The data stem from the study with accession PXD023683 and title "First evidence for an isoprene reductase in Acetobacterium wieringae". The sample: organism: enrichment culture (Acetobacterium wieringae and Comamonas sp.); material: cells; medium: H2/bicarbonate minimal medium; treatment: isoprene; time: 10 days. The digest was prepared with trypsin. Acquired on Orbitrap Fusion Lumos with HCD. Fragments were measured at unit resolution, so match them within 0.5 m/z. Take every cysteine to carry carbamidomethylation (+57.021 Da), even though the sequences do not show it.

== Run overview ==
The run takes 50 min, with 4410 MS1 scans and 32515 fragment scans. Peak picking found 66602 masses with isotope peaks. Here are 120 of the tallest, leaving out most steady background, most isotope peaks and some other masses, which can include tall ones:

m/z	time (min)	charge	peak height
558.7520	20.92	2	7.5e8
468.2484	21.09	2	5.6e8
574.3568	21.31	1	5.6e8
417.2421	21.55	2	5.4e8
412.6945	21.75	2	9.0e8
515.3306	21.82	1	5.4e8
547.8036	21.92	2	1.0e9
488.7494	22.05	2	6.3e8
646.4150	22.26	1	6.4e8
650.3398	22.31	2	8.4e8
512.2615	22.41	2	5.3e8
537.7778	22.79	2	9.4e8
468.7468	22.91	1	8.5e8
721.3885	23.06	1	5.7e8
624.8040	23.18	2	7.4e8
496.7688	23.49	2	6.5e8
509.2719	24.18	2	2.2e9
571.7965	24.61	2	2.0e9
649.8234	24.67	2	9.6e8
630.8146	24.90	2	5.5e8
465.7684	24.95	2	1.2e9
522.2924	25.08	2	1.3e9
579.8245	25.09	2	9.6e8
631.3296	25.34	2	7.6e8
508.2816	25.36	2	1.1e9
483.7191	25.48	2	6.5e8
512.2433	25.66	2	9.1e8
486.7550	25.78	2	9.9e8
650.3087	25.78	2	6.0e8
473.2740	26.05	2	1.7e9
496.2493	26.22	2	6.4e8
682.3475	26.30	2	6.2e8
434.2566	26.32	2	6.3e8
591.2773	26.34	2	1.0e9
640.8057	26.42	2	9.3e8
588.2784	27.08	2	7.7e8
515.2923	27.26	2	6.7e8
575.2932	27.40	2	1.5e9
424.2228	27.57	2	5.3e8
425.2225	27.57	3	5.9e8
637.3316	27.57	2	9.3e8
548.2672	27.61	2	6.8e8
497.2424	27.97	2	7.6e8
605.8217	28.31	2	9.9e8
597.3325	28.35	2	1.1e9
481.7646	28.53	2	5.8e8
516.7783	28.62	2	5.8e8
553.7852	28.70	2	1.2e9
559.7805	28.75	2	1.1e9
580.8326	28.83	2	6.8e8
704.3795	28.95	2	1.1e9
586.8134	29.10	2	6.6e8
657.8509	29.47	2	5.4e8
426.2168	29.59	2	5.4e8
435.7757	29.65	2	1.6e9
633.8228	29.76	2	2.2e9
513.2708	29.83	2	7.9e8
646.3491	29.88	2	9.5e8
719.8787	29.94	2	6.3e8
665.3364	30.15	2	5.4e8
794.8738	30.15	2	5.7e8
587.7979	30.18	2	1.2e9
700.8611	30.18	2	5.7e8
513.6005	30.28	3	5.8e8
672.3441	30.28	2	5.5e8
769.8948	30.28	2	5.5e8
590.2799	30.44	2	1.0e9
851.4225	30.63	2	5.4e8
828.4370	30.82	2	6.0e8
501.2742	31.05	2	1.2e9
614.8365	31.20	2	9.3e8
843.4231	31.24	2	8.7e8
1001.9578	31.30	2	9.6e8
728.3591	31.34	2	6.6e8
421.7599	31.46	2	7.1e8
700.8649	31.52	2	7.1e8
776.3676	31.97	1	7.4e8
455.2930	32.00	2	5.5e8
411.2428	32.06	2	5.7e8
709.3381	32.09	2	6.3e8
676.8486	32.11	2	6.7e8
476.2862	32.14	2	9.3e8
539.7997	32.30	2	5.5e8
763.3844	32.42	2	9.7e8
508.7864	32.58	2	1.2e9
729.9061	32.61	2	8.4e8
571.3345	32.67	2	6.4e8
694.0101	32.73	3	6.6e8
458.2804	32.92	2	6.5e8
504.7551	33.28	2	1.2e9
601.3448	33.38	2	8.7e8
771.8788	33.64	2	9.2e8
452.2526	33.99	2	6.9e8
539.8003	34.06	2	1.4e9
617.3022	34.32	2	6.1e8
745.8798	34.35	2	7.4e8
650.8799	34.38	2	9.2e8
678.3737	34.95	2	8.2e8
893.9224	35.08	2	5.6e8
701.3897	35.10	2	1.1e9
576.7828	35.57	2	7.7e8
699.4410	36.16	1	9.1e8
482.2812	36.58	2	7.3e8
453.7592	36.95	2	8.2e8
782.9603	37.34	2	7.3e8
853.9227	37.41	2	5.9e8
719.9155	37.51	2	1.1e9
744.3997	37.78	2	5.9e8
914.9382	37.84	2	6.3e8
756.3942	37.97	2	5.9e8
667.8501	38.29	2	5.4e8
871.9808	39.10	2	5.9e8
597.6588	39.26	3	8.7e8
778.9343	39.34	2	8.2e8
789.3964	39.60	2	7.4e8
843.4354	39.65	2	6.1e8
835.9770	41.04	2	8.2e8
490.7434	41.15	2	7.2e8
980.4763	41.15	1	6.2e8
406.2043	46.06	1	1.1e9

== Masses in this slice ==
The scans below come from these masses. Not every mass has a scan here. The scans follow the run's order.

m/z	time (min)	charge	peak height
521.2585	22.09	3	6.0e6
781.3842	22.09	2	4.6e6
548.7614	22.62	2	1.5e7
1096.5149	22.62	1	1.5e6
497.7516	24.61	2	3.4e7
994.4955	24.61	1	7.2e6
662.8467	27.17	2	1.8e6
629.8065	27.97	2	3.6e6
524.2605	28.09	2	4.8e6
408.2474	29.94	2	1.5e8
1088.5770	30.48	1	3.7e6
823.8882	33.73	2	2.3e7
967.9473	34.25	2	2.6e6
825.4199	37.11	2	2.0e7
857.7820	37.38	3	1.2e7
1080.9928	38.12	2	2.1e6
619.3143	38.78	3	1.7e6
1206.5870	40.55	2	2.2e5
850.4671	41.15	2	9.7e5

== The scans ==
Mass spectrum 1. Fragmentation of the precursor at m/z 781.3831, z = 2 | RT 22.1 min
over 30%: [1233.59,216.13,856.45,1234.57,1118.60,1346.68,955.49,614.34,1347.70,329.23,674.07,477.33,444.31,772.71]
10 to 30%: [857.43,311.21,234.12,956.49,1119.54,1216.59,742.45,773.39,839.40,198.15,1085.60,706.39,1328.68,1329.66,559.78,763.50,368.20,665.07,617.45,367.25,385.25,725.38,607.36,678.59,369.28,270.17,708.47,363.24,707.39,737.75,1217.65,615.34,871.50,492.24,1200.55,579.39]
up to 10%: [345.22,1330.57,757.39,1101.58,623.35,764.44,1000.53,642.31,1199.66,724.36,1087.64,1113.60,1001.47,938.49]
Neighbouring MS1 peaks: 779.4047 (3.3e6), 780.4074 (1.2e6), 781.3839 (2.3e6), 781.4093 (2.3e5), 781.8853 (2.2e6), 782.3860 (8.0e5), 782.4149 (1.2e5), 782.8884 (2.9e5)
Ion assignments: b2-H2O (198.15) | b2 (216.13) | y2 (234.12) | b3-H2O (311.21) | b3 (329.23) | y3-H2O (345.22) | y3 (363.24) | b4 (444.31) | y4 (477.33) | y9²⁺ (559.78) | a5 (579.39) | b5 (607.36) | y5 (614.34) | y5 isotope (615.34) | y10²⁺ (617.45) | b11²⁺ or y11-H2O²⁺ (665.07) | y11²⁺ (674.07) | b6 (706.39) | y6-H2O (724.36) | y6-NH3 (725.38) | y6 (742.45) | prec-H2O²⁺ (772.71) | y7-NH3 (839.40) | y7 (856.45) | y7 isotope (857.43) | y8-NH3 (938.49) | y8 (955.49) | y8 isotope (956.49) | b9 (1085.60) | y9-NH3 (1101.58) | y9 (1118.60) | y9 isotope (1119.54) | b10 (1199.66) | y10-NH3 (1216.59) | y10-NH3 isotope (1217.65) | y10 (1233.59) | y10 isotope (1234.57) | b11 (1328.68) | y11 (1346.68) | y11 isotope (1347.70)
Peptide: SKIDYVNQHNESK 99%

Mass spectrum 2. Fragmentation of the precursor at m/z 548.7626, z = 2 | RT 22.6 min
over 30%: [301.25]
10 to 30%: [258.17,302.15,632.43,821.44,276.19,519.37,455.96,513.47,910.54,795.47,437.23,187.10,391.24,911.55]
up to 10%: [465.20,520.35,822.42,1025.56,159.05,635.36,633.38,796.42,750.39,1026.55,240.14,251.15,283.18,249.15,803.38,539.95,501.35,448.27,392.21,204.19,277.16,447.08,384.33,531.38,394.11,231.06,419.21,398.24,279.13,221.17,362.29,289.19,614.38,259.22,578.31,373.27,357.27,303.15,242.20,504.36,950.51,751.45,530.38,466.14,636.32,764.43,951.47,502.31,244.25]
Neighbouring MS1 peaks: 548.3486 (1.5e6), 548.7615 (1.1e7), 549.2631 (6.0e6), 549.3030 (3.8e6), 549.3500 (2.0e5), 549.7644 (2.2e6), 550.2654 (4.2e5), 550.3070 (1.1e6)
Ion assignments: a2 (159.05) | b2 (187.10) | y2-H2O (258.17) | y2 (276.19) | b3 (302.15) | y3-H2O (373.27) | y3 (391.24) | y3 isotope (392.21) | y6²⁺ (398.24) | a4 (437.23) | y7²⁺ (455.96) | b4 (465.20) | b4 isotope (466.14) | y4-H2O (501.35) | y8²⁺ (513.47) | y4 (519.37) | y4 isotope (520.35) | b5 (578.31) | y5-H2O (614.38) | y5 (632.43) | y5 isotope (633.38) | y6 (795.47) | y6 isotope (796.42) | b7-H2O (803.38) | b7 (821.44) | b7 isotope (822.42) | y7 (910.54) | y7 isotope (911.55) | b8 (950.51) | y8 (1025.56) | y8 isotope (1026.55)
Peptide: ADDYIKDEK 99%

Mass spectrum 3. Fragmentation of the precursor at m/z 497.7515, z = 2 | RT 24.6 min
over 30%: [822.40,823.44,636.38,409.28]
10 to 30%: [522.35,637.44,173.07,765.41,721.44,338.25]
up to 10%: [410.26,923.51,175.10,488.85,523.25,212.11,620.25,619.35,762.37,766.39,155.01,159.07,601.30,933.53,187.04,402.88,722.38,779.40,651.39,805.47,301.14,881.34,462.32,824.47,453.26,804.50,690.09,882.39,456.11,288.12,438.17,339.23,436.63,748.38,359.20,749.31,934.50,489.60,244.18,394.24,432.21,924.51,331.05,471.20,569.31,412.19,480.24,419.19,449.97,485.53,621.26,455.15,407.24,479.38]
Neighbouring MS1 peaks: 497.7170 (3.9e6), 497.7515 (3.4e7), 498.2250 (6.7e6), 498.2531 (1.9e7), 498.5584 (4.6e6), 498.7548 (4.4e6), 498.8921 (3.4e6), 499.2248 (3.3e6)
Ion assignments: b2 (173.07) | y1 (175.10) | b3-H2O (212.11) | y2 (338.25) | b4 (359.20) | y3 (409.28) | y3 isotope (410.26) | b5-H2O (455.15) | b5-NH3 (456.11) | y4 (522.35) | y4 isotope (523.25) | b6-NH3 (569.31) | y5-NH3 (619.35) | y5 (636.38) | y5 isotope (637.44) | y6-NH3 (748.38) | y6 (765.41) | y6 isotope (766.39) | y7-H2O (804.50) | y7-NH3 (805.47) | y7 (822.40) | y7 isotope (823.44) | y8 (923.51) | y8 isotope (924.51)
Peptide: ATGENIAYR 99%

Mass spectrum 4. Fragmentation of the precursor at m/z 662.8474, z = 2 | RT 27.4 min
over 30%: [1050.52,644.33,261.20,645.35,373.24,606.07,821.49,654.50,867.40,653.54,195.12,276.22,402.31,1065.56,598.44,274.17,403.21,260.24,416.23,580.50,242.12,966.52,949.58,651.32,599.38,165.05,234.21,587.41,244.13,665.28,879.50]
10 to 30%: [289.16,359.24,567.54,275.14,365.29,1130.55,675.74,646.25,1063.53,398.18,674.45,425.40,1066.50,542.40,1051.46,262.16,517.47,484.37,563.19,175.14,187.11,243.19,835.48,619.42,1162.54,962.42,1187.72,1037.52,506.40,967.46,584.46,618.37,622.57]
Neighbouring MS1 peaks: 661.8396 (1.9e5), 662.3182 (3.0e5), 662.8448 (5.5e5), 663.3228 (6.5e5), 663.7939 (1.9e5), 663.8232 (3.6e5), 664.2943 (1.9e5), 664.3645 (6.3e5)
Ion assignments: b2 (195.12) | b3-H2O (234.21) | y2 (260.24) | y3 (359.24) | b4 (365.29) | y5 (587.41) | b7 (651.32) | prec-H2O²⁺ (653.54) | y6 (674.45) | b9 (867.40) | b10 (966.52) | b10 isotope (967.46) | a11 (1037.52) | b11 (1065.56) | b11 isotope (1066.50) | y11 (1130.55) | y12 (1187.72)
Peptide: HGGIGNN[+0.9840]SEVVIK 70%; or HGGIGN[+0.9840]NSEVVIK 30%
Positional isomers that this scan does not fully resolve.

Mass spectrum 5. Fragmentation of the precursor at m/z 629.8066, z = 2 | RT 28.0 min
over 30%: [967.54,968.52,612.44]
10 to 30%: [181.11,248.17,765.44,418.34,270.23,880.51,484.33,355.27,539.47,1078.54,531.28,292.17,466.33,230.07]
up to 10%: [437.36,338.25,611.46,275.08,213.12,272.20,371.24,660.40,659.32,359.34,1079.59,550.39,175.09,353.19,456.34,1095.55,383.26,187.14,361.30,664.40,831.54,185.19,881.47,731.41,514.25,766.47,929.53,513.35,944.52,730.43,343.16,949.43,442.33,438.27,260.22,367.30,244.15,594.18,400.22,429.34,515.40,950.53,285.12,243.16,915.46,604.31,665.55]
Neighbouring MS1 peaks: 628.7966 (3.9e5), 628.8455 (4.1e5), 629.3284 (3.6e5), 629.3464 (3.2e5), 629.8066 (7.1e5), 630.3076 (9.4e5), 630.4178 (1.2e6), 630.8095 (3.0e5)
Ion assignments: y1 (175.09) | b2-NH3 (275.08) | b2 (292.17) | y2 (338.25) | b3-H2O (361.30) | y6²⁺ (383.26) | y3 (437.36) | a4 (466.33) | y8²⁺ (484.33) | y9-H2O²⁺ (539.47) | y4 (550.39) | y5 (664.40) | y6 (765.44) | y6 isotope (766.47) | y7 (880.51) | y7 isotope (881.47) | y8-H2O (949.43) | y8 (967.54) | y8 isotope (968.52) | y9-NH3 (1078.54) | y9-NH3 isotope (1079.59) | y9 (1095.55)
Peptide: YQSDTNLVYR 99%

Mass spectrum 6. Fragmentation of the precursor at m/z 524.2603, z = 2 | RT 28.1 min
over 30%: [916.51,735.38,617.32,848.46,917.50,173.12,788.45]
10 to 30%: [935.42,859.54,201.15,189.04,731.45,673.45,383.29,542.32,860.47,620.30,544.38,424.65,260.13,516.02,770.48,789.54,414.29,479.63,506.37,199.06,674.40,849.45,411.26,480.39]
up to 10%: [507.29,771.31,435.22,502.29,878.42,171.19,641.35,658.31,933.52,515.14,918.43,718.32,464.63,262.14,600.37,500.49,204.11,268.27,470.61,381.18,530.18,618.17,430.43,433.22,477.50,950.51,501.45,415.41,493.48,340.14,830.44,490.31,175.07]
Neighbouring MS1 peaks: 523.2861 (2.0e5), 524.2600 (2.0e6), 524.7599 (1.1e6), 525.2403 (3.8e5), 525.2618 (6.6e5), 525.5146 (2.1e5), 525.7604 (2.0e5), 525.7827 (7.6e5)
Ion assignments: b2 (189.04) | b3 or y2 (260.13) | y4 (430.43) | prec-H2O²⁺ (515.14) | y5 (544.38) | b6-H2O (600.37) | b7-NH3 (658.31) | y6 (673.45) | y6 isotope (674.40) | y7 (788.45) | y7 isotope (789.54) | y8 (859.54) | y8 isotope (860.47) | y9 (916.51) | y9 isotope (917.50)
Peptide: MGADENGILK 99%

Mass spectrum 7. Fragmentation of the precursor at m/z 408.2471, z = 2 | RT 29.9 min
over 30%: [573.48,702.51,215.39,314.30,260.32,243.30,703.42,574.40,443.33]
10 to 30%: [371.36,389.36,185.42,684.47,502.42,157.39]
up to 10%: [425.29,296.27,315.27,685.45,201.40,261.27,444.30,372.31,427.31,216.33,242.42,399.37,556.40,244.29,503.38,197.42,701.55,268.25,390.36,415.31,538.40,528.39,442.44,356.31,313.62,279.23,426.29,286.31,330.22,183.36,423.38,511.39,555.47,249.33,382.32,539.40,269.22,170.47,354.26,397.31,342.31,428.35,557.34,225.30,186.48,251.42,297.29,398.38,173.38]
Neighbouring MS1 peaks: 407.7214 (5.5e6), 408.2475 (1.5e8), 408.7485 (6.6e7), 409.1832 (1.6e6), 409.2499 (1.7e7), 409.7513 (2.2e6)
Ion assignments: a2 (215.39) | b2 (243.30) | y2 (260.32) | b3-H2O (296.27) | b3 (314.30) | y3-H2O (371.36) | y3 (389.36) | y3 isotope (390.36) | b4 (427.31) | b4 isotope (428.35) | y4 (502.42) | y4 isotope (503.38) | a5 (528.39) | b5-H2O (538.40) | b5-H2O isotope (539.40) | y5 (573.48) | y5 isotope (574.40) | y6-H2O (684.47) | y6 (702.51) | y6 isotope (703.42)
Peptide: LEALEIK 50%; or LEAIEIK 50%
These differ only by I and L, which have the same mass.

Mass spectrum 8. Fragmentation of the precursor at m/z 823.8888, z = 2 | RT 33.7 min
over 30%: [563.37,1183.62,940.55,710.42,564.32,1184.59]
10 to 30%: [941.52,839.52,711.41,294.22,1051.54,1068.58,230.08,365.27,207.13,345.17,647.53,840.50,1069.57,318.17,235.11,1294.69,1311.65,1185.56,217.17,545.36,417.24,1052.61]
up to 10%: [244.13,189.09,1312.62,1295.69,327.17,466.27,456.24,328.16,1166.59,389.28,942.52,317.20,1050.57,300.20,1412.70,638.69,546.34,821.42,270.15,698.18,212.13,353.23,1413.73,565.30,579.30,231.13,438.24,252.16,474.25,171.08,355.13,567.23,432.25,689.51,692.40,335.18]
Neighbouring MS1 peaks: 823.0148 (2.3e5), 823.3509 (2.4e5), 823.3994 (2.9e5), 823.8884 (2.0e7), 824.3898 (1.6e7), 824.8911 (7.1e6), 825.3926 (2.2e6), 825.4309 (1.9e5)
Ion assignments: a2 (207.13) | b2-H2O (217.17) | b2 (235.11) | y2 (294.22) | b3-H2O (318.17) | y3 (365.27) | y4 (466.27) | y5-H2O (545.36) | y5 (563.37) | y5 isotope (564.32) | b5 (579.30) | y11-H2O²⁺ (647.53) | y6-H2O (692.40) | y6 (710.42) | y6 isotope (711.41) | y7-H2O (821.42) | y7 (839.52) | y7 isotope (840.50) | y8 (940.55) | y8 isotope (941.52) | y9-H2O (1050.57) | y9-NH3 (1051.54) | y9-NH3 isotope (1052.61) | y9 (1068.58) | y9 isotope (1069.57) | y10-NH3 (1166.59) | y10 (1183.62) | y10 isotope (1184.59) | y11-NH3 (1294.69) | y11-NH3 isotope (1295.69) | y11 (1311.65) | y11 isotope (1312.62) | y12 (1412.70) | y12 isotope (1413.73)
Peptide: FSTQDQTEFPTAFK 99%

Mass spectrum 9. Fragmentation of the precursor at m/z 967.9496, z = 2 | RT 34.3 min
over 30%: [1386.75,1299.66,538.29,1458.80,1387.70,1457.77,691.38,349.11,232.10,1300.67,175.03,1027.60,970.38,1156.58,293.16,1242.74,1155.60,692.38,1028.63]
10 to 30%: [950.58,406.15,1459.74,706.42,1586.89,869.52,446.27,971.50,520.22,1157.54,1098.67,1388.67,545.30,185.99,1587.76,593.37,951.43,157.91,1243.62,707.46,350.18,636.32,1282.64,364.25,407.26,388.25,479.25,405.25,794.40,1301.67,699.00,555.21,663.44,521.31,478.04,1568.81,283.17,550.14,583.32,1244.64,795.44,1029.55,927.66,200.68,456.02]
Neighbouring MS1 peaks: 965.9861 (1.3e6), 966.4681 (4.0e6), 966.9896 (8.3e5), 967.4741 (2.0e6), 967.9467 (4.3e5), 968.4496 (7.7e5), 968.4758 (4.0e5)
Ion assignments: y1 (175.03) | b2 (185.99) | y2 (232.10) | b3 (349.11) | y4 (446.27) | b4 (478.04) | y10²⁺ (550.14) | y5 (593.37) | b6 (636.32) | y6 (706.42) | y7 (869.52) | y8 (970.38) | y8 isotope (971.50) | y9 (1027.60) | y9 isotope (1028.63) | y10 (1098.67) | y11 (1155.60) | y12 (1242.74) | y12 isotope (1243.62) | y13-NH3 (1282.64) | y13 (1299.66) | y13 isotope (1300.67) | y14 (1386.75) | y14 isotope (1387.70) | y15 (1457.77) | y15 isotope (1458.80) | y16-H2O (1568.81) | y16 (1586.89) | y16 isotope (1587.76)
Peptide: NAYEASGSGAGTYLFVDGR 99%

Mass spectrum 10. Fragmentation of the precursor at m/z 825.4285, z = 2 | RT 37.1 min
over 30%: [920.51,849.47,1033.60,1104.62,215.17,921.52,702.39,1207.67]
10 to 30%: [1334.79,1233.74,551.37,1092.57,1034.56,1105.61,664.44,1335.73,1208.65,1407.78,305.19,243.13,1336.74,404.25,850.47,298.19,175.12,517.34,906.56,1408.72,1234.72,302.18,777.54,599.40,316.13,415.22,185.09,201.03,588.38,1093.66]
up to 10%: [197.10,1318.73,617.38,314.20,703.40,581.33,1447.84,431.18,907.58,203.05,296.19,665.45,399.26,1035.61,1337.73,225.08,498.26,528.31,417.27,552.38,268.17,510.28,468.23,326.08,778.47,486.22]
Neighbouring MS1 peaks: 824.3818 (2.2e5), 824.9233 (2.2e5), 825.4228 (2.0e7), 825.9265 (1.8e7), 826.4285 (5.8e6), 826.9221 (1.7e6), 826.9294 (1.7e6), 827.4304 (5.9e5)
Ion assignments: y1 or a2 (175.12) | b2-H2O (185.09) | b2 (203.05) | b3-H2O (298.19) | b3 (316.13) | b4-H2O (399.26) | b4 (417.27) | y5 (517.34) | b5-H2O (528.31) | y6 (588.38) | b6-H2O (599.40) | b6 (617.38) | y7 (702.39) | y7 isotope (703.40) | y8 (849.47) | y8 isotope (850.47) | y9 (920.51) | y9 isotope (921.52) | y10 (1033.60) | y10 isotope (1034.56) | y11 (1104.62) | y11 isotope (1105.61) | y12 (1233.74) | y12 isotope (1234.72) | y13 (1334.79) | y13 isotope (1335.73) | y14 (1447.84)
Peptide: TTLTEALAFNAGAVDR 99%

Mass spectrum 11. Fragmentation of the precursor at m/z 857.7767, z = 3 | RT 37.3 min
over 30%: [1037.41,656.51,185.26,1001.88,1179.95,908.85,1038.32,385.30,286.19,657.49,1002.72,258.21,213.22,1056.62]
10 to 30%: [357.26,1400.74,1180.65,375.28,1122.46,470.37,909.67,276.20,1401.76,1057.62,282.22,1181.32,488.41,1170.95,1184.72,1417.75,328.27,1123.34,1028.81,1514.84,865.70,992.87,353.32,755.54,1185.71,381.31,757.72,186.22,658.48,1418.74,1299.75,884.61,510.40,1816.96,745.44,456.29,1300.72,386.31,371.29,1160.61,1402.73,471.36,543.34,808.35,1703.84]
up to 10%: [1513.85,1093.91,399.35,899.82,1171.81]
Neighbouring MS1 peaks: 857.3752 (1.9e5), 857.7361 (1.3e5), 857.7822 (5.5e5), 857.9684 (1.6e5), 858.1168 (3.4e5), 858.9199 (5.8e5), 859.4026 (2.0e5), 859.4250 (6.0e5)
Ion assignments: a2 (185.26) | b2 (213.22) | y2-H2O (258.21) | y2 (276.20) | b3 (328.27) | y3-H2O or a4 (357.26) | y3 (375.28) | b4 (385.30) | b4 isotope (386.31) | y4-H2O or a5 (470.37) | y4 (488.41) | y6 (656.51) | y6 isotope (657.49) | y7 (755.54) | y14²⁺ (757.72) | y15²⁺ (808.35) | y16²⁺ (865.70) | y8 (884.61) | b17²⁺ or y17²⁺ (908.85) | y18²⁺ (1001.88) | y19-H2O²⁺ (1028.81) | y19²⁺ (1037.41) | y10 (1056.62) | y10 isotope (1057.62) | y21²⁺ (1122.46) | y22²⁺ (1179.95) | y11 (1184.72) | y11 isotope (1185.71) | y12 (1299.75) | y12 isotope (1300.72) | y13 (1400.74) | y13 isotope (1401.76) | y14 (1513.85) | y17 or b17 (1816.96)
Peptide: VIDGIAWSN[+0.9840]TLTDKGDEVPALVEK 60%

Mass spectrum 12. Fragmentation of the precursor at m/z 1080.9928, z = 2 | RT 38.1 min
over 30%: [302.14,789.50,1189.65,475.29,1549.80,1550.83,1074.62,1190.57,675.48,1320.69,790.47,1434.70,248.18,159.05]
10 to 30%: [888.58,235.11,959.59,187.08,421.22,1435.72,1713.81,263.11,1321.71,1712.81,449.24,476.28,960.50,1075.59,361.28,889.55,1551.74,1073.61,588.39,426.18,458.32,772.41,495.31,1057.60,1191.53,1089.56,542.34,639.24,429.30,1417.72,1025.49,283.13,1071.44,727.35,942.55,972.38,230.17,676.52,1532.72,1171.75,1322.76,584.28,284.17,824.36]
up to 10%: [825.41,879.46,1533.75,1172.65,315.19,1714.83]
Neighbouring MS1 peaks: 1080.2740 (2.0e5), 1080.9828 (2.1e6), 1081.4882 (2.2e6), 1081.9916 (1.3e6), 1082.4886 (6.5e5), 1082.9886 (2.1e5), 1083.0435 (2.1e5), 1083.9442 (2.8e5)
Ion assignments: a2 (159.05) | b2 (187.08) | y2-H2O (230.17) | y2 (248.18) | b3 (302.14) | y3 (361.28) | a4 (421.22) | b4 (449.24) | y4-NH3 (458.32) | y4 (475.29) | y4 isotope (476.28) | a5 (584.28) | y5 (588.39) | y6 (675.48) | y6 isotope (676.52) | b6 (727.35) | y7-NH3 (772.41) | y7 (789.50) | y7 isotope (790.47) | b7-NH3 (824.36) | y8 (888.58) | y8 isotope (889.55) | y9-NH3 (942.55) | y9 (959.59) | y9 isotope (960.50) | b8 (972.38) | y10-NH3 (1057.60) | y10 (1074.62) | y10 isotope (1075.59) | y11 (1189.65) | y11 isotope (1190.57) | y12 (1320.69) | y12 isotope (1321.71) | y13-NH3 (1417.72) | y13 (1434.70) | y13 isotope (1435.72) | y14-NH3 (1532.72) | y14-NH3 isotope (1533.75) | y14 (1549.80) | y14 isotope (1550.83) | y15 (1712.81) | y15 isotope (1713.81)
Peptide: SVDFYDNMDDAVNSINLTK 99%

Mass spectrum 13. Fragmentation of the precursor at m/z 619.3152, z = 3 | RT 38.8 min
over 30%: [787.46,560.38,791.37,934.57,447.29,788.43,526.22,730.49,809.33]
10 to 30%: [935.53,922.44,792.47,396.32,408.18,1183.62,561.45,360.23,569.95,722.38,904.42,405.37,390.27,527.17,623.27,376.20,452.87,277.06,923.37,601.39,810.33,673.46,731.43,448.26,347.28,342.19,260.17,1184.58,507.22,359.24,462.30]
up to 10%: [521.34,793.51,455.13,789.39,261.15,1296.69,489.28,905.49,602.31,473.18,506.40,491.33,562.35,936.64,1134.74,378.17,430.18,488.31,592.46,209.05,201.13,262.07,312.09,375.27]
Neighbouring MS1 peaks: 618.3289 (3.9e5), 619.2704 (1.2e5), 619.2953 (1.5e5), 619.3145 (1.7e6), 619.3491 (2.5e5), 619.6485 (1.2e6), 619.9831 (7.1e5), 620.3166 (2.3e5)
Ion assignments: b2 (209.05) | b6²⁺ (312.09) | y3-NH3 (359.24) | y3 (376.20) | b8²⁺ (405.37) | y4-NH3 (430.18) | y4 (447.29) | y4 isotope (448.26) | b9-H2O²⁺ (452.87) | b5 (526.22) | b5 isotope (527.17) | y5 (560.38) | y5 isotope (561.45) | b12²⁺ (592.46) | b6 (623.27) | y6 (673.46) | b7 (722.38) | y7 (730.49) | y7 isotope (731.43) | y8 (787.46) | y8 isotope (788.43) | b8-H2O (791.37) | b8-H2O isotope (792.47) | b8 (809.33) | b8 isotope (810.33) | b9-H2O (904.42) | b9-H2O isotope (905.49) | b9 (922.44) | b9 isotope (923.37) | y9 (934.57) | y9 isotope (935.53) | y11 (1134.74) | b12 (1183.62) | b12 isotope (1184.58) | b13 (1296.69)
Peptide: AHDSDPVSIFGGIIASNR 99%

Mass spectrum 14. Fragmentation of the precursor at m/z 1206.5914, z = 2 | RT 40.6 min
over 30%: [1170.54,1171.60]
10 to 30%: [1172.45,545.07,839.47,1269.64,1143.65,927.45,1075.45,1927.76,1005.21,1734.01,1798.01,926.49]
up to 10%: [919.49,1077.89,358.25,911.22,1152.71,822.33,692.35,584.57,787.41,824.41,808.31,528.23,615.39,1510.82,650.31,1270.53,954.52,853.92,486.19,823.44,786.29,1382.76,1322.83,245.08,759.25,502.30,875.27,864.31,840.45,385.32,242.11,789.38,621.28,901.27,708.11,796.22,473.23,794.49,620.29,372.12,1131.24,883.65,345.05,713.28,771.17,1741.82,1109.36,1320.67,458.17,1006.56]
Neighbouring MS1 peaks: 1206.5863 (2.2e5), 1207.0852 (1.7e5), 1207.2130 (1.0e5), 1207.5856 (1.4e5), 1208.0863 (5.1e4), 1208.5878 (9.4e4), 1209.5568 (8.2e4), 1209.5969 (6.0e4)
Ion assignments: b2 (245.08) | b3 (358.25) | b4 (486.19) | b5 (615.39) | y6 (692.35) | b7 (787.41) | y7-NH3 (822.33) | y7 (839.47) | y7 isotope (840.45) | y8 (926.49) | b10 (1143.65) | y10 (1170.54) | y10 isotope (1171.60) | y11 (1269.64) | y11 isotope (1270.53) | y12 (1382.76) | y13 (1510.82) | y16 (1798.01)
Peptide: MIIQEGDDQIVPFSFETDSIK 99%

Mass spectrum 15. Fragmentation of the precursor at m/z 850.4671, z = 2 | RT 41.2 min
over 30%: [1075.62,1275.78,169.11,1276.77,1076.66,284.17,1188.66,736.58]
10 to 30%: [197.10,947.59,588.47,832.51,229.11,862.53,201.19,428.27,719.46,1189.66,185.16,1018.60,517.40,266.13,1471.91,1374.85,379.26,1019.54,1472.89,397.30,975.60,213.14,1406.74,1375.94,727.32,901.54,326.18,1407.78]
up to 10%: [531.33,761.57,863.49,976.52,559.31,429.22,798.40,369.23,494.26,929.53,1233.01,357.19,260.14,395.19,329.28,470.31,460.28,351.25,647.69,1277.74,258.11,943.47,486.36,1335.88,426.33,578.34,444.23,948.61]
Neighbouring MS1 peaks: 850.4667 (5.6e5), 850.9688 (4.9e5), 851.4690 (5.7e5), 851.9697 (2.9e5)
Ion assignments: a2 (201.19) | b2 (229.11) | y2 (260.14) | b3 (326.18) | a4 (397.30) | y4 (460.28) | b5-H2O (494.26) | y5 (517.40) | y6 (588.47) | y7 (719.46) | y15²⁺ (736.58) | y8 (832.51) | y9-H2O (929.53) | y9 (947.59) | y9 isotope (948.61) | y10 (1018.60) | y10 isotope (1019.54) | y11 (1075.62) | y11 isotope (1076.66) | y12 (1188.66) | y12 isotope (1189.66) | y13 (1275.78) | y13 isotope (1276.77) | y14 (1374.85) | y14 isotope (1375.94) | y15 (1471.91) | y15 isotope (1472.89)
Peptide: VEPVSIGADLMAGSLIK 99%

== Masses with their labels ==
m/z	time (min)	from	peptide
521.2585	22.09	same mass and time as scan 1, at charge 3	SKIDYVNQHNESK
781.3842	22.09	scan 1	SKIDYVNQHNESK
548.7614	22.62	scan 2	ADDYIKDEK
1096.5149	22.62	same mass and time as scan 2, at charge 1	ADDYIKDEK
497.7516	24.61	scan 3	ATGENIAYR
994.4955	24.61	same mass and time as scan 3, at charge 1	ATGENIAYR
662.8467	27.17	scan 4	HGGIGNN[+0.9840]SEVVIK (site uncertain)
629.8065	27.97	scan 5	YQSDTNLVYR
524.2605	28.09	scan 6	MGADENGILK
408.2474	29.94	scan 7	LEALEIK (I or L uncertain)
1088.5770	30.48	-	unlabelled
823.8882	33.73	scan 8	FSTQDQTEFPTAFK
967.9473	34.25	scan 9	NAYEASGSGAGTYLFVDGR
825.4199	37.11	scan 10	TTLTEALAFNAGAVDR
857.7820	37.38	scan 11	VIDGIAWSN[+0.9840]TLTDKGDEVPALVEK (uncertain)
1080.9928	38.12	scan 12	SVDFYDNMDDAVNSINLTK
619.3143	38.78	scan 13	AHDSDPVSIFGGIIASNR
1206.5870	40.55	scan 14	MIIQEGDDQIVPFSFETDSIK
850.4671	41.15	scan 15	VEPVSIGADLMAGSLIK